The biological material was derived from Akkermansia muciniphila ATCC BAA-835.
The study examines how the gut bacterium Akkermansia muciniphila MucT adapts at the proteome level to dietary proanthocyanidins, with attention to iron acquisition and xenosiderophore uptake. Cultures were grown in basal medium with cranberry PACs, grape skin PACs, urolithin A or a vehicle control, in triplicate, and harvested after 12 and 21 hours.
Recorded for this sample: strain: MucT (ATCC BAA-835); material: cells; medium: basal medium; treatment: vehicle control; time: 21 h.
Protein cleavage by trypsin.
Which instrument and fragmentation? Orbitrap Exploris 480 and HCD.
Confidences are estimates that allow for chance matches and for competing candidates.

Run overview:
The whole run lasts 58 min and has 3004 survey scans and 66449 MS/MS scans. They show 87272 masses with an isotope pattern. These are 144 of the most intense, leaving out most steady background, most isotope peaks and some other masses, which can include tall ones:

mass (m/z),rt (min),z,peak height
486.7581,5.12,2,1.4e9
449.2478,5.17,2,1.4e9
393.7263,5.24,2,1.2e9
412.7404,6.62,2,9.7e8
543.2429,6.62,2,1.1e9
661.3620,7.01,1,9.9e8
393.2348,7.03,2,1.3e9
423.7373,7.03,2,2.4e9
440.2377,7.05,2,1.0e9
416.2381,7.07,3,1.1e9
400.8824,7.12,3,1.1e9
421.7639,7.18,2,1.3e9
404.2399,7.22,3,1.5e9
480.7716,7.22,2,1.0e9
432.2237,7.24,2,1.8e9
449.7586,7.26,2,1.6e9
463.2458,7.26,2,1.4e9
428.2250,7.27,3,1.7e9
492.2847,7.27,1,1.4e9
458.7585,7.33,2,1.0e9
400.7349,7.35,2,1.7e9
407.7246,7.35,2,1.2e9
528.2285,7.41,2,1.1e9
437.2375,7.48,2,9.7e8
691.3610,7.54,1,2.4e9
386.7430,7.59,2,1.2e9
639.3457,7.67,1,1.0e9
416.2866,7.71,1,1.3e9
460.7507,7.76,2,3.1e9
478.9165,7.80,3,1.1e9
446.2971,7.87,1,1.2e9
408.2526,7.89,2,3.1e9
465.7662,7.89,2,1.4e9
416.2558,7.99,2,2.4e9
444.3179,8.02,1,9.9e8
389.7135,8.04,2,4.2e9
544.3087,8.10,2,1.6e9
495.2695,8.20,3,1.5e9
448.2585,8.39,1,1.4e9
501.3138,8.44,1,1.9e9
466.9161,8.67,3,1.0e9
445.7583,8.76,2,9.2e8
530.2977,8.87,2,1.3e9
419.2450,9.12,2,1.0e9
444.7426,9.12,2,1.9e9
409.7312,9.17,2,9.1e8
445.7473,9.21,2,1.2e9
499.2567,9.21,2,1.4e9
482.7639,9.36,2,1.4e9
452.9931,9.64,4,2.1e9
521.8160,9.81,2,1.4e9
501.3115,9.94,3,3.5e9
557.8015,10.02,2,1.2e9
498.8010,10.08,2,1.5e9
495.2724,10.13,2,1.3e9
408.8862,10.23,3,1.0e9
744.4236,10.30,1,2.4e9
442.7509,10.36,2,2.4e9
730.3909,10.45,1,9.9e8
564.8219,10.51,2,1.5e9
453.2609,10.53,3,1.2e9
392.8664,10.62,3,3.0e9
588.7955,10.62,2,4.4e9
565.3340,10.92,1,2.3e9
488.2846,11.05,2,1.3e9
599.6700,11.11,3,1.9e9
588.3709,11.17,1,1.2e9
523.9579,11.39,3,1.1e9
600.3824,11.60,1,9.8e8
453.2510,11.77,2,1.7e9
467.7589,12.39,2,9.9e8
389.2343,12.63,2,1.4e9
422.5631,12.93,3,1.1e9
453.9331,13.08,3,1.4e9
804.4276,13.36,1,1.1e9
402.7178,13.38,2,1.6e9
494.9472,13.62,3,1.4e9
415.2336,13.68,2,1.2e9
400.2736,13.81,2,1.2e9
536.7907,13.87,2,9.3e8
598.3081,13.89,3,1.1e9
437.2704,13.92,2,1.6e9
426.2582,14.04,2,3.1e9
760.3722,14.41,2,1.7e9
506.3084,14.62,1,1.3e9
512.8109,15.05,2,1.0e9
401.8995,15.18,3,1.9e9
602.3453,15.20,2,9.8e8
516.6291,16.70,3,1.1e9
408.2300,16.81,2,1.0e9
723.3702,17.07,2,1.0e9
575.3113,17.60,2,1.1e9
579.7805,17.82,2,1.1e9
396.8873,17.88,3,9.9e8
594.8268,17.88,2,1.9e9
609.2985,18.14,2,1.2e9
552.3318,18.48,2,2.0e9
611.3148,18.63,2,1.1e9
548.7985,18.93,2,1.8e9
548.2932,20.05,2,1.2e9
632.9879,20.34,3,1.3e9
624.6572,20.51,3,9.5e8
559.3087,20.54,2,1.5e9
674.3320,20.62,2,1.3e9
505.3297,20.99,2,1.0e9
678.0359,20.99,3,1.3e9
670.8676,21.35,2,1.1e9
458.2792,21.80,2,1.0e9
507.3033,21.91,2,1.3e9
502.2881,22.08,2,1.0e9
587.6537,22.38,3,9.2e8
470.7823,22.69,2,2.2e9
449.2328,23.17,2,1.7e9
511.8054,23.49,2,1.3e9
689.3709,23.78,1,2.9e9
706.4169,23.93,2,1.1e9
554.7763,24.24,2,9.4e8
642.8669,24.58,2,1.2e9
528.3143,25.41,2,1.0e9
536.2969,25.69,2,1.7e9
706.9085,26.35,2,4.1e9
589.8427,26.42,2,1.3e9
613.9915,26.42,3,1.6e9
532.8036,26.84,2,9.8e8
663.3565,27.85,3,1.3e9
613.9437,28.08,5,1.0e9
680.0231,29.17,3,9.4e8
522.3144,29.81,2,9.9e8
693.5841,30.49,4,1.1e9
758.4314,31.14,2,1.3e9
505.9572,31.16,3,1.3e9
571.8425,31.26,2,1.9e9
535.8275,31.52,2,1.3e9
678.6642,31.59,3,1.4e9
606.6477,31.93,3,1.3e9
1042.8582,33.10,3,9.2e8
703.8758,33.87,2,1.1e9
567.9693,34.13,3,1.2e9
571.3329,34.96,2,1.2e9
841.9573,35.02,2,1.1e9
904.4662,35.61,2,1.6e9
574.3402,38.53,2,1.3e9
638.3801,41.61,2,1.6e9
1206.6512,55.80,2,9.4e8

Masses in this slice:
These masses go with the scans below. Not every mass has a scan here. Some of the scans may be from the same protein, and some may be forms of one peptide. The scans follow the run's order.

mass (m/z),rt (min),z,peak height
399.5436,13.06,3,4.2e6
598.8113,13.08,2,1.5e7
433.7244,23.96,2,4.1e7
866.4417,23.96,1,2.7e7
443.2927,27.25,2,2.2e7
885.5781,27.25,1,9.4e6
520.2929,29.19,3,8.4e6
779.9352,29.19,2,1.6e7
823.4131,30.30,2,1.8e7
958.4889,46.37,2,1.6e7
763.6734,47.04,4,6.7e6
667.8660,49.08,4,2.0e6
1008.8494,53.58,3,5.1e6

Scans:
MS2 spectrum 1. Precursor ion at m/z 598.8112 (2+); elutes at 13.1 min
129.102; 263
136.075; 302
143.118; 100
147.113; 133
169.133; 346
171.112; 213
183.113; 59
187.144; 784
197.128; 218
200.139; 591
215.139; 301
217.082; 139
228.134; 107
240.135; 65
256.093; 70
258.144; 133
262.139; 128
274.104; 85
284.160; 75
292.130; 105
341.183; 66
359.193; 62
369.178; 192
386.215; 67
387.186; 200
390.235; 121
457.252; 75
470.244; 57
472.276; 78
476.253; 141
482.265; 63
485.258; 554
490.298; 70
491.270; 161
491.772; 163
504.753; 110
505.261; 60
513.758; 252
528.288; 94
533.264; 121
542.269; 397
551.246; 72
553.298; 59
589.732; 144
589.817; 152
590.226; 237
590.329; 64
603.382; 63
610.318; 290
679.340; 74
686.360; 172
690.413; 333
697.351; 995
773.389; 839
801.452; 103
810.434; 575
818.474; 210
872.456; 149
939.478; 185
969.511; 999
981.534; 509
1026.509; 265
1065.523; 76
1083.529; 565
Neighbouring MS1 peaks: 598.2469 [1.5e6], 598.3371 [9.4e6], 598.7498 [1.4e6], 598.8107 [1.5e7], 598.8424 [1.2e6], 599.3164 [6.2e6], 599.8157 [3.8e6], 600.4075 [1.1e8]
Matches:
#1 LGSELSGYKDK - firm
Peak labels: 129.10 (y1-H2O), 136.08 (imm. Y), 143.12 (a2), 147.11 (y1), 171.11 (b2), 217.08 (int(SE)), 240.14 (b3-H2O), 256.09 (int(GSE-H2O)), 258.14 (b3), 262.14 (y2), 274.10 (int(GSE)), 359.19 (a4), 369.18 (b4-H2O), 387.19 (b4), 390.24 (y3), 470.24 (y8 2+), 482.27 (b5-H2O), 504.75 (y9-H2O 2+), 513.76 (y9 2+), 533.26 (y10-H2O 2+), 542.27 (y10 2+), 553.30 (y4), 610.32 (y5), 679.34 (y6-H2O), 697.35 (y6), 810.43 (y7), 939.48 (y8), 1026.51 (y9), 1065.52 (y10-H2O), 1083.53 (y10)
Likely co-fragmented peptide: NIPVSGTAAPNR [z=2] - 228.13 (b2), 386.22 (y3), 457.25 (y4), 528.29 (y5), 686.36 (y7), 773.39 (y8), 872.46 (y9), 969.51 (y10)

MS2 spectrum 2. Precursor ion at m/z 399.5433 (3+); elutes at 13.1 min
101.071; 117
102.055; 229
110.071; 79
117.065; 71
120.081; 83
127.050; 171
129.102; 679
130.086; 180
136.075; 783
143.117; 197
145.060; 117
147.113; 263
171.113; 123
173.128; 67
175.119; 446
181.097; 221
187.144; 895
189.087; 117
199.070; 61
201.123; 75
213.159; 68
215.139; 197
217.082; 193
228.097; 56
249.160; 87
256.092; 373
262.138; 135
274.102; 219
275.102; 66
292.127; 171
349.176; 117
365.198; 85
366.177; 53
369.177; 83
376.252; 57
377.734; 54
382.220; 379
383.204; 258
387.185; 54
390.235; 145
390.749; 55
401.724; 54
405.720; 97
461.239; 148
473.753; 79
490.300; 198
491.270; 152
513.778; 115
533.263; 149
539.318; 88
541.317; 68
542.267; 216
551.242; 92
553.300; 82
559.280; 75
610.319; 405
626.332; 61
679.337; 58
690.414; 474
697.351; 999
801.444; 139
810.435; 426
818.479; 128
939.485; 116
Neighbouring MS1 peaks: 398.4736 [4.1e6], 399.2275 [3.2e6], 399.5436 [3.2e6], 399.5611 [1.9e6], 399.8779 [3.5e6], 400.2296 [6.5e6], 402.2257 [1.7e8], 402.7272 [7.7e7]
The same neutral mass as scan 1, at another charge and at about the same time. Shared peaks include scan 1's y2, y3, y4, y5, y6, y7, y8 and y10 2+.
Matches:
#1 LGSELSGYKDK - firm
Peak labels: 102.06 (imm. E), 129.10 (y1-H2O), 130.09 (y1-NH3), 136.08 (imm. Y), 143.12 (a2), 147.11 (y1), 171.11 (b2), 256.09 (int(GSE-H2O)), 262.14 (y2), 274.10 (int(GSE)), 349.18 (y6 2+), 369.18 (b4-H2O), 387.19 (b4), 390.24 (y3), 405.72 (y7 2+), 461.24 (y8-H2O 2+), 533.26 (y10-H2O 2+), 542.27 (y10 2+), 553.30 (y4), 610.32 (y5), 679.34 (y6-H2O), 697.35 (y6), 810.44 (y7), 939.49 (y8)

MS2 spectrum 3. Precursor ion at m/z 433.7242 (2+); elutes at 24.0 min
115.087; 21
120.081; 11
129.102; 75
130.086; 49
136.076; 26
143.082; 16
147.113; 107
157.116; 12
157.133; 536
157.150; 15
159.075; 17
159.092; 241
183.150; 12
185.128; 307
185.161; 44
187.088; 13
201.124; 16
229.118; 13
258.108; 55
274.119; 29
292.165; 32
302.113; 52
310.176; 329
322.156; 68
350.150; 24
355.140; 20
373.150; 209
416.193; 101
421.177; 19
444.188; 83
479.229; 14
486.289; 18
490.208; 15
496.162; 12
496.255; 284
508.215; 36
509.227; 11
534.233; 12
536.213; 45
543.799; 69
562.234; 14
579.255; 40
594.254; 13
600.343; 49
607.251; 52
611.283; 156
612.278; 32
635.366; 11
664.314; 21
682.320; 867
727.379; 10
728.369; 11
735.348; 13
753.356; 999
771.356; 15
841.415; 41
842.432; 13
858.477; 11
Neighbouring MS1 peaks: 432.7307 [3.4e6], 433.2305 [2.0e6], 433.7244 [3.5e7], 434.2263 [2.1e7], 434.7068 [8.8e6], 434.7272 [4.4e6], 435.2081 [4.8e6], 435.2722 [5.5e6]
Matches:
#1 LAADWYK - firm
Peak labels: 115.09 (int(AA-CO)), 129.10 (y1-H2O), 130.09 (y1-NH3), 136.08 (imm. Y), 143.08 (int(AA)), 147.11 (y1), 157.13 (a2), 159.09 (imm. W), 185.13 (b2), 258.11 (int(AAD)), 274.12 (int(DW-CO)), 292.17 (y2-H2O), 302.11 (int(DW)), 310.18 (y2), 322.16 (int(WY-CO)), 350.15 (int(WY)), 373.15 (int(ADW)), 444.19 (int(AADW)), 479.23 (y3-NH3), 496.26 (y3), 536.21 (int(ADWY)), 594.25 (y4-NH3), 611.28 (y4), 664.31 (y5-H2O), 682.32 (y5), 735.35 (y6-H2O), 753.36 (y6)

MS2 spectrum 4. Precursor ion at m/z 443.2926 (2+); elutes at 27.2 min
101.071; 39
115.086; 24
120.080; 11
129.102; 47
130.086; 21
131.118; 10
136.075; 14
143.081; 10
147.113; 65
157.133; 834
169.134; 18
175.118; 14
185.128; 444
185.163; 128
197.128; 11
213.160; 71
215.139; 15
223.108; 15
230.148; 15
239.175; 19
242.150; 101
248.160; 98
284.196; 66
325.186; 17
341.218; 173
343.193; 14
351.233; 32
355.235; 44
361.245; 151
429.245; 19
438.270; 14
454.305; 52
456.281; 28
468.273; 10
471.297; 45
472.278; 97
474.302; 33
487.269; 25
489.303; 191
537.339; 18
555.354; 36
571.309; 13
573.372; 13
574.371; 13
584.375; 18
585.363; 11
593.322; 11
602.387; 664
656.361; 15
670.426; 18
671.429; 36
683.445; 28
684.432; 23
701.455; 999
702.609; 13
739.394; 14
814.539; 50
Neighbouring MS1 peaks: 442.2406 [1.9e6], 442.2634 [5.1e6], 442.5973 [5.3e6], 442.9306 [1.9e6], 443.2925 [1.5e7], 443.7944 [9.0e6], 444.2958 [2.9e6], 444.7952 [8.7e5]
Matches:
#1 ALVLQLTK - firm
Peak labels: 101.07 (imm. Q), 129.10 (y1-H2O), 130.09 (y1-NH3), 147.11 (y1), 157.13 (a2), 185.13 (b2), 185.16 (int(LV-CO)), 197.13 (int(LT-H2O)), 213.16 (int(LV)), 215.14 (int(LT)), 230.15 (y2-H2O), 242.15 (int(LQ)), 248.16 (y2), 284.20 (b3), 341.22 (int(VLQ)), 351.23 (y6 2+), 355.24 (int(LQL)), 361.25 (y3), 454.31 (int(LVLQ)), 456.28 (int(LQLT)), 471.30 (y4-H2O), 472.28 (y4-NH3), 489.30 (y4), 584.38 (y5-H2O), 585.36 (y5-NH3), 602.39 (y5), 683.45 (y6-H2O), 684.43 (y6-NH3), 701.46 (y6), 814.54 (y7)
Likely co-fragmented peptide: KNPFPAPVLSVR [z=3] - 175.12 (y1), 474.30 (y4), 487.27 (b4), 573.37 (y5), 670.43 (y6)

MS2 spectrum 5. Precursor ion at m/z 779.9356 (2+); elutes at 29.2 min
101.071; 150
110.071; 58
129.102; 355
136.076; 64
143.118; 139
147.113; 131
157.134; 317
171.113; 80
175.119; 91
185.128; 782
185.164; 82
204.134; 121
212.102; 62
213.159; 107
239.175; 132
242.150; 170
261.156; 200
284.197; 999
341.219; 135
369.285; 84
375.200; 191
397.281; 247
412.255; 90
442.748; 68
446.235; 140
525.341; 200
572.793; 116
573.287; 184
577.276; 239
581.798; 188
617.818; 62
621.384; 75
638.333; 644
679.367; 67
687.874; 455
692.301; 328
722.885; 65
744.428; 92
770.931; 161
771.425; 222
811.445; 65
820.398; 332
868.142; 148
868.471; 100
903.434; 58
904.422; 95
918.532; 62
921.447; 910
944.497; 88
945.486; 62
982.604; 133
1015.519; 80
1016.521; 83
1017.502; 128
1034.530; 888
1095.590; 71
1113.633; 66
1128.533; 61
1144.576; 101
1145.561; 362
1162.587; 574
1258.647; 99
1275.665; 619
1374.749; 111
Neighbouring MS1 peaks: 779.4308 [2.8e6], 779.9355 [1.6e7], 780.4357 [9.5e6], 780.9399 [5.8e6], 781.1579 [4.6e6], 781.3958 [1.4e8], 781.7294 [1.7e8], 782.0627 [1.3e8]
Against scan 4, the neutral mass is about 673.29 Da heavier. Recurring here: that scan's b2, b3 and y1. Shifted by that mass: scan 4's y2 to 921.45 (y9 here), y3 to 1034.53 (y10 here), y4 to 1162.59 (y11 here), y5 to 1275.67 (y12 here), y6 to 1374.75 (y13 here).
Matches:
#1 ALVLQLTKDMANGGK - firm
Peak labels: 101.07 (imm. Q), 129.10 (y1-H2O), 147.11 (y1), 157.13 (a2), 185.13 (b2), 185.16 (int(LV-CO)), 204.13 (y2), 213.16 (int(LV)), 242.15 (int(LQ)), 261.16 (y3), 284.20 (b3), 341.22 (int(VLQ)), 369.29 (a4), 375.20 (y4), 397.28 (b4), 446.24 (y5), 525.34 (b5), 572.79 (y11-H2O 2+), 573.29 (y11-NH3 2+), 577.28 (y6), 581.80 (y11 2+), 679.37 (y13-NH3 2+), 687.87 (y13 2+), 692.30 (y7), 770.93 (prec-H2O 2+), 771.43 (prec-NH3 2+), 820.40 (y8), 903.43 (y9-H2O), 904.42 (y9-NH3), 921.45 (y9), 1016.52 (y10-H2O), 1017.50 (y10-NH3), 1034.53 (y10), 1113.63 (b10), 1144.58 (y11-H2O), 1145.56 (y11-NH3), 1162.59 (y11), 1258.65 (y12-NH3), 1275.67 (y12), 1374.75 (y13)

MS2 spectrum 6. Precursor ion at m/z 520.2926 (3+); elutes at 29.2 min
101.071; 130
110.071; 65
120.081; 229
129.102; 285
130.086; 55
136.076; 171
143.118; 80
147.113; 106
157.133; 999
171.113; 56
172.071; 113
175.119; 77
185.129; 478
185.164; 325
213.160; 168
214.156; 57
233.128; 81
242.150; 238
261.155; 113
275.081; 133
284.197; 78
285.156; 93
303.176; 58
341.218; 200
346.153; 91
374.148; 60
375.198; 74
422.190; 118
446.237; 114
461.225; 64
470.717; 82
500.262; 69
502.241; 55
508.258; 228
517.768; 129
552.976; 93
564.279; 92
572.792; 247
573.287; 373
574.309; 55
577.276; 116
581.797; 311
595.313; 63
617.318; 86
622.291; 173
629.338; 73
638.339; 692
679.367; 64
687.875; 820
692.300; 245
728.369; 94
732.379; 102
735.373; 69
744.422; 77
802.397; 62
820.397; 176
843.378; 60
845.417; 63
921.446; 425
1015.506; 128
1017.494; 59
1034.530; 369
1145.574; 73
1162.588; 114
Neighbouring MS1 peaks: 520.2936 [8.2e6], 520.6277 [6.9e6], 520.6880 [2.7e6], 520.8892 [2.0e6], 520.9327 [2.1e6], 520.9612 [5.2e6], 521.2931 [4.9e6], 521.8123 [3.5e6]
Same neutral mass as scan 5, at another charge and at about the same time. Shared peaks include that scan's y6, y7, y8, y9, y10, y11, y11 2+ and y13 2+.
Matches:
#1 ALVLQLTKDMANGGK - firm
Peak labels: 101.07 (imm. Q), 129.10 (y1-H2O), 130.09 (y1-NH3), 147.11 (y1), 157.13 (a2), 172.07 (int(NG)), 185.13 (b2), 185.16 (int(LV-CO)), 213.16 (int(LV)), 214.16 (int(LQ-CO)), 242.15 (int(LQ)), 261.16 (y3), 284.20 (b3), 341.22 (int(VLQ)), 374.15 (int(MANG)), 375.20 (y4), 446.24 (y5), 461.23 (y9 2+), 517.77 (y10 2+), 572.79 (y11-H2O 2+), 573.29 (y11-NH3 2+), 577.28 (y6), 581.80 (y11 2+), 629.34 (y12-H2O 2+), 638.34 (y12 2+), 679.37 (y13-NH3 2+), 687.88 (y13 2+), 692.30 (y7), 744.42 (y14 2+), 820.40 (y8), 921.45 (y9), 1017.49 (y10-NH3), 1034.53 (y10), 1162.59 (y11)

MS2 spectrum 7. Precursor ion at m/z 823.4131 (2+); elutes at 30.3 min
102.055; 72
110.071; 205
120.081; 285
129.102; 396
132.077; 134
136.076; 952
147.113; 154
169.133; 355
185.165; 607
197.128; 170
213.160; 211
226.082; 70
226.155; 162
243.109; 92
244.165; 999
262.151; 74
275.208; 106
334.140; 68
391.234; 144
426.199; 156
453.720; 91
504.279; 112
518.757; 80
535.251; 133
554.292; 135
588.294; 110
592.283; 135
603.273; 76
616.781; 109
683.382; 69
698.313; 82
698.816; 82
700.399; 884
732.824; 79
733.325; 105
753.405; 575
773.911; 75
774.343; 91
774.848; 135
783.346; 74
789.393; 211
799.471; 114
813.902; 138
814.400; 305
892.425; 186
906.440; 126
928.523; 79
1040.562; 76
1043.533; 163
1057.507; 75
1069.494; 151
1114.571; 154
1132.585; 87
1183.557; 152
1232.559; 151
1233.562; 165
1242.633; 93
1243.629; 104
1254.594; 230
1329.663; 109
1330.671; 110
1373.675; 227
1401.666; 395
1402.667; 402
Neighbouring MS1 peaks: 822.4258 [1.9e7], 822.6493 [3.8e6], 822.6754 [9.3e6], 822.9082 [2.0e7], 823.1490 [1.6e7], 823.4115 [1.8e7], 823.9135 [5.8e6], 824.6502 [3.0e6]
Matches:
#1 RPWVVDPTCEAFPK selected as M+1 - fair
Peak labels: 102.06 (imm. E), 120.08 (imm. F), 129.10 (y1-H2O), 147.11 (y1), 226.16 (y2-H2O), 244.17 (y2), 391.23 (y3), 518.76 (b9-H2O 2+), 592.28 (b10 2+), 753.41 (b6), 813.90 (prec-H2O 2+), 814.40 (prec-NH3 2+), 892.43 (y8), 1183.56 (b10), 1254.59 (b11), 1373.68 (a12), 1401.67 (b12), 1402.67 (b12 isotope)

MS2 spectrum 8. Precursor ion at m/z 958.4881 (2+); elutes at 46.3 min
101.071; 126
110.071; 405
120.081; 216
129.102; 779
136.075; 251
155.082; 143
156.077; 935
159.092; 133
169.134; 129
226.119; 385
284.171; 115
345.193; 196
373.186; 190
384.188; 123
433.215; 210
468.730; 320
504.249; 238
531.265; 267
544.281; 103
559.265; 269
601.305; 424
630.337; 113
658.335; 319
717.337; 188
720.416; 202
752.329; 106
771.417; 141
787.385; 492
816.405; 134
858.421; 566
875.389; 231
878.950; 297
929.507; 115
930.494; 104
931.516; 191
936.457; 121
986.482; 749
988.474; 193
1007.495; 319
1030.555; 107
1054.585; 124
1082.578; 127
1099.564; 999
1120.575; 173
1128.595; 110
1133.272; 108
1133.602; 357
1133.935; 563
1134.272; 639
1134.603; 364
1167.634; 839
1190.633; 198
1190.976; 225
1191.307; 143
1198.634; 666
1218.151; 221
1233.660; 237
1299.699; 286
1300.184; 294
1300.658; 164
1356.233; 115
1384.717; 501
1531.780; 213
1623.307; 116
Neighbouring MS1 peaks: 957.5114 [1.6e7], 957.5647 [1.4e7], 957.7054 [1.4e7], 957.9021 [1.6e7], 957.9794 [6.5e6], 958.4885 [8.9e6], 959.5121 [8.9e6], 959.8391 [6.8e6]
Matches:
#1 ASPGAFWVIQAWGGNPTR selected as M+1 - firm
Peak labels: 101.07 (imm. Q), 120.08 (imm. F), 159.09 (imm. W), 226.12 (int(PGA)), 373.19 (int(PGAF)), 384.19 (b5), 544.28 (y5), 559.27 (int(PGAFW)), 601.31 (y6), 658.34 (int(PGAFWV)), 717.34 (b7), 787.39 (y7), 816.41 (b8), 858.42 (y8), 878.95 (y16 2+), 986.48 (y9), 1099.56 (y10), 1198.63 (y11), 1384.72 (y12), 1531.78 (y13)

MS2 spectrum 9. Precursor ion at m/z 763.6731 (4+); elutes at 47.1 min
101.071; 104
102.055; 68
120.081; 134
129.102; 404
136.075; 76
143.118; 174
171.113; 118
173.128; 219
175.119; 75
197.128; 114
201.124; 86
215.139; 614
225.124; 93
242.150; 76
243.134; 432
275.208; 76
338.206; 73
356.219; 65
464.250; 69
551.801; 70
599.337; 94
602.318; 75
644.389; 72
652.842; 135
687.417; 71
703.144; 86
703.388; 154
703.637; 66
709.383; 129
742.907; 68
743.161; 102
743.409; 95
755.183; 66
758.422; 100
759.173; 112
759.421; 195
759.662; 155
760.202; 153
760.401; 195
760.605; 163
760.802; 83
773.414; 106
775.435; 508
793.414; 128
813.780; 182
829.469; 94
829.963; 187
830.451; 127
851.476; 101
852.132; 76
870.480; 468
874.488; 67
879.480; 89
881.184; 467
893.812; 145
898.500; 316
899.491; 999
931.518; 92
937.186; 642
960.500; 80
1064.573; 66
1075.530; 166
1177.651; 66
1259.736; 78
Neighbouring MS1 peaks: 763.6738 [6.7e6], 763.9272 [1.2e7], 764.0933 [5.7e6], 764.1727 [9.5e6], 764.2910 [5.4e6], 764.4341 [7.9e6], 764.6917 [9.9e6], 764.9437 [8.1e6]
Matches:
#1 ELLSGLDPERALVLQLTKDMANGGKNLR - firm
Peak labels: 101.07 (imm. Q), 102.06 (a1), 143.12 (int(GL-CO)), 171.11 (int(GL)), 173.13 (int(LS-CO)), 175.12 (y1), 201.12 (int(LS)), 215.14 (a2), 225.12 (b2-H2O), 242.15 (int(LQ)), 243.13 (b2), 338.21 (b3-H2O), 356.22 (b3), 602.32 (y11 2+), 644.39 (y6), 652.84 (y12 2+), 703.14 (y26 4+), 709.38 (y13 2+), 758.42 (y7), 759.17 (prec-H2O 4+), 759.42 (prec-NH3 4+), 773.41 (y14 2+), 775.44 (y21 3+), 813.78 (y22 3+), 829.47 (y8), 829.96 (y15 2+), 851.48 (y23 3+), 870.48 (y24 3+), 879.48 (y16 2+), 899.49 (y25 3+), 937.19 (y26 3+), 960.50 (y9), 1075.53 (y10)

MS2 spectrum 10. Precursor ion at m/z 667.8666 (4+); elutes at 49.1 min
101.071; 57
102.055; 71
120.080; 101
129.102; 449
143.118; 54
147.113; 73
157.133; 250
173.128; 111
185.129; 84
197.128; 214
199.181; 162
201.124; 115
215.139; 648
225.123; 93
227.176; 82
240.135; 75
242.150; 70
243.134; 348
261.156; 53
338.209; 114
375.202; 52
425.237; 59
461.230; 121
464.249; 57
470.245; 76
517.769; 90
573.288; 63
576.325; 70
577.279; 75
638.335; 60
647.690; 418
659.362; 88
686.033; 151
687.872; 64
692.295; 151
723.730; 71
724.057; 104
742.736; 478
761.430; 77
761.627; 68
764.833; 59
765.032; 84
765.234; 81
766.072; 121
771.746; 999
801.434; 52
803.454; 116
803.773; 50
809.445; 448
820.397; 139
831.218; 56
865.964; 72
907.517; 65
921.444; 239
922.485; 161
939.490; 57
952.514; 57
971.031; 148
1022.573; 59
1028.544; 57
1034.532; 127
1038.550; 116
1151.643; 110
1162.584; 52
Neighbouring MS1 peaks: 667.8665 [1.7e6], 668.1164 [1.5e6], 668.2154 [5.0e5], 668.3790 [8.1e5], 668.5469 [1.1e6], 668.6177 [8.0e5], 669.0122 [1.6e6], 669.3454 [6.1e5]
Compared with scan 9, the neutral mass is about 383.23 Da lighter. Shared peaks include scan 9's b2. Moved by the same mass, divided by the ion's charge: scan 9's y6 to 261.16 (y3 here), y7 to 375.20 (y4 here), y9 to 577.28 (y6 here), y10 to 692.30 (y7 here), y12 2+ to 461.23 (y9 2+ here).
Matches:
#1 ELLSGLDPERALVLQLTKDMANGGK - firm
Peak labels: 101.07 (imm. Q), 102.06 (a1), 129.10 (y1-H2O), 147.11 (y1), 157.13 (int(AL-CO)), 173.13 (int(LS-CO)), 185.13 (int(AL)), 199.18 (int(LL-CO)), 201.12 (int(LS)), 215.14 (a2), 225.12 (b2-H2O), 227.18 (int(LL)), 242.15 (int(LQ)), 243.13 (b2), 261.16 (y3), 338.21 (b3-H2O), 375.20 (y4), 425.24 (b4-H2O), 461.23 (y9 2+), 517.77 (y10 2+), 573.29 (y11-NH3 2+), 577.28 (y6), 638.34 (y12 2+), 647.69 (y18 3+), 686.03 (y19 3+), 687.87 (y13 2+), 692.30 (y7), 723.73 (y20 3+), 742.74 (y21 3+), 771.75 (y22 3+), 809.45 (y23 3+), 820.40 (y8), 921.44 (y9), 971.03 (y18 2+), 1028.54 (y19 2+), 1034.53 (y10), 1162.58 (y11)

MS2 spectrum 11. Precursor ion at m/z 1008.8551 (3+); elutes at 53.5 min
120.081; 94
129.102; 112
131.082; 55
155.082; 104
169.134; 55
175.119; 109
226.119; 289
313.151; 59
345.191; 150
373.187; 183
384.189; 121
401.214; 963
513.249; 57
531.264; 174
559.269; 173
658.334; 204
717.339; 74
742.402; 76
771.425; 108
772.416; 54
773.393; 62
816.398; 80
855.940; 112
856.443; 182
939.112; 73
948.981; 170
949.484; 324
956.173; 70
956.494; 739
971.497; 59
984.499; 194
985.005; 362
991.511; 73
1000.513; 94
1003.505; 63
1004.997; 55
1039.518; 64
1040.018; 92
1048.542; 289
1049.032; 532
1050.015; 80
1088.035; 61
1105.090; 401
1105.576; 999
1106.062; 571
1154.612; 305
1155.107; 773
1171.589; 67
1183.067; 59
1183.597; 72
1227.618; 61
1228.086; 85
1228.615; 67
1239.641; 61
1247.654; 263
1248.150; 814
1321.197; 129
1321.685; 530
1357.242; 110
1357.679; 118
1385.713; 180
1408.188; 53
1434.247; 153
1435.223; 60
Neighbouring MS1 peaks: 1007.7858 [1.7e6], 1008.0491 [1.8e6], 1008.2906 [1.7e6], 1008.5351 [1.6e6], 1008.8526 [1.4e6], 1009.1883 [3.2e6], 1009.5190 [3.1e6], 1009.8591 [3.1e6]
Matches:
#1 ASPGAFWVIQAWGGNPTRELLSGLDPER - good
Peak labels: 120.08 (imm. F), 131.08 (a2), 175.12 (y1), 226.12 (int(PGA)), 313.15 (b4), 373.19 (int(PGAF)), 384.19 (b5), 401.21 (y3), 513.25 (b6-H2O), 531.26 (b6), 559.27 (int(PGAFW)), 658.33 (int(PGAFWV)), 717.34 (b7), 773.39 (y7), 816.40 (b8), 855.94 (y16 2+), 856.44 (y16 2+ isotope), 948.98 (b18 2+), 949.48 (b18 2+ isotope), 984.50 (y18 2+), 985.01 (y18 2+ isotope), 1005.00 (b19-NH3 2+), 1039.52 (b10-H2O), 1040.02 (y19-NH3 2+), 1048.54 (y19 2+), 1105.09 (y20 2+), 1154.61 (y21 2+), 1155.11 (y21 2+ isotope), 1247.65 (y22 2+), 1321.20 (y23 2+), 1385.71 (y12)

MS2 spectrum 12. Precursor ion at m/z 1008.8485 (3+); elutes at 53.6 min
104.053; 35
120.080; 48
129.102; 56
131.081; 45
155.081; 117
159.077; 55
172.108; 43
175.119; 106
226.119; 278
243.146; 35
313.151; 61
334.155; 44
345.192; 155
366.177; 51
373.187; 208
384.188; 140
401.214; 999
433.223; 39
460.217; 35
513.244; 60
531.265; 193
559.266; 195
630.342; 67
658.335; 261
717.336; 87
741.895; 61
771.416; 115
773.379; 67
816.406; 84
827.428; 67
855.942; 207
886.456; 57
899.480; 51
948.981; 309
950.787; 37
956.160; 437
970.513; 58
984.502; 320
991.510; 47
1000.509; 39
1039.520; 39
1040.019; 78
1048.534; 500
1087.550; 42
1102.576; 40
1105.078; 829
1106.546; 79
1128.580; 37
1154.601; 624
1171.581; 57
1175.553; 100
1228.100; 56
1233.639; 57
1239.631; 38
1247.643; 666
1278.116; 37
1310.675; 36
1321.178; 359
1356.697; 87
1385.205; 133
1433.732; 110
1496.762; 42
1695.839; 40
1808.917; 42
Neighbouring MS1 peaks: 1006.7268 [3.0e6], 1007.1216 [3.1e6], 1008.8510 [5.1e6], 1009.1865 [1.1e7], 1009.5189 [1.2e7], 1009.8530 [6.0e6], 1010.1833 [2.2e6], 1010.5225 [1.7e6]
The same precursor as scan 11 and at about the same time. The peaks in common include scan 11's y7, y16 2+, y18 2+, y19 2+, y20 2+, y21 2+, y22 2+ and y23 2+.
Matches:
#1 ASPGAFWVIQAWGGNPTRELLSGLDPER - firm
Peak labels: 120.08 (imm. F), 131.08 (a2), 155.08 (int(PG)), 159.08 (b2), 175.12 (y1), 226.12 (int(PGA)), 313.15 (b4), 334.16 (int(FW)), 366.18 (b5-H2O), 373.19 (int(PGAF)), 384.19 (b5), 401.21 (y3), 433.22 (int(FWV)), 513.24 (b6-H2O), 559.27 (int(PGAFW)), 658.34 (int(PGAFWV)), 717.34 (b7), 741.90 (y13 2+), 773.38 (y7), 816.41 (b8), 827.43 (y15 2+), 855.94 (y16 2+), 886.46 (y8), 948.98 (b18 2+), 956.16 (y26 3+), 984.50 (y18 2+), 1040.02 (y19-NH3 2+), 1048.53 (y19 2+), 1105.08 (y20 2+), 1128.58 (b11), 1154.60 (y21 2+), 1247.64 (y22 2+), 1321.18 (y23 2+), 1356.70 (y24 2+), 1385.21 (y25 2+), 1433.73 (y26 2+)

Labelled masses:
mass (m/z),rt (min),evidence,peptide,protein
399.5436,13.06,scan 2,LGSELSGYKDK,Alpha-N-acetylglucosaminidase (B2URG0)
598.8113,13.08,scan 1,LGSELSGYKDK,Alpha-N-acetylglucosaminidase (B2URG0)
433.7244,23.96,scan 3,LAADWYK,Alpha-N-acetylglucosaminidase (B2URG0)
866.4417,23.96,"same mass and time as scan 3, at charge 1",LAADWYK,Alpha-N-acetylglucosaminidase (B2URG0)
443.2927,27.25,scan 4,ALVLQLTK,Alpha-N-acetylglucosaminidase (B2URG0)
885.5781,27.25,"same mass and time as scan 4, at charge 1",ALVLQLTK,Alpha-N-acetylglucosaminidase (B2URG0)
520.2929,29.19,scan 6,ALVLQLTKDMANGGK,Alpha-N-acetylglucosaminidase (B2URG0)
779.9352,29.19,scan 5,ALVLQLTKDMANGGK,Alpha-N-acetylglucosaminidase (B2URG0)
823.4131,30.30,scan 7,RPWVVDPTCEAFPK selected as M+1 (uncertain),"Alpha-N-acetylglucosaminidase (B2URG0), if the peptide is right"
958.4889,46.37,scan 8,ASPGAFWVIQAWGGNPTR selected as M+1,Alpha-N-acetylglucosaminidase (B2URG0)
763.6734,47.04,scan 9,ELLSGLDPERALVLQLTKDMANGGKNLR,Alpha-N-acetylglucosaminidase (B2URG0)
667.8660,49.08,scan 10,ELLSGLDPERALVLQLTKDMANGGK,Alpha-N-acetylglucosaminidase (B2URG0)
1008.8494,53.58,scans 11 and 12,ASPGAFWVIQAWGGNPTRELLSGLDPER,Alpha-N-acetylglucosaminidase (B2URG0)

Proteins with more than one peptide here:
- Scans 1, 2, 3, 4, 5, 6, 8, 9, 10, 11 and 12: 8 peptides of Alpha-N-acetylglucosaminidase (Amuc_1220, B2URG0). These scans cover residues 283-289, 332-377 and 408-418 of its 852 residues. Scan 7 may belong here too.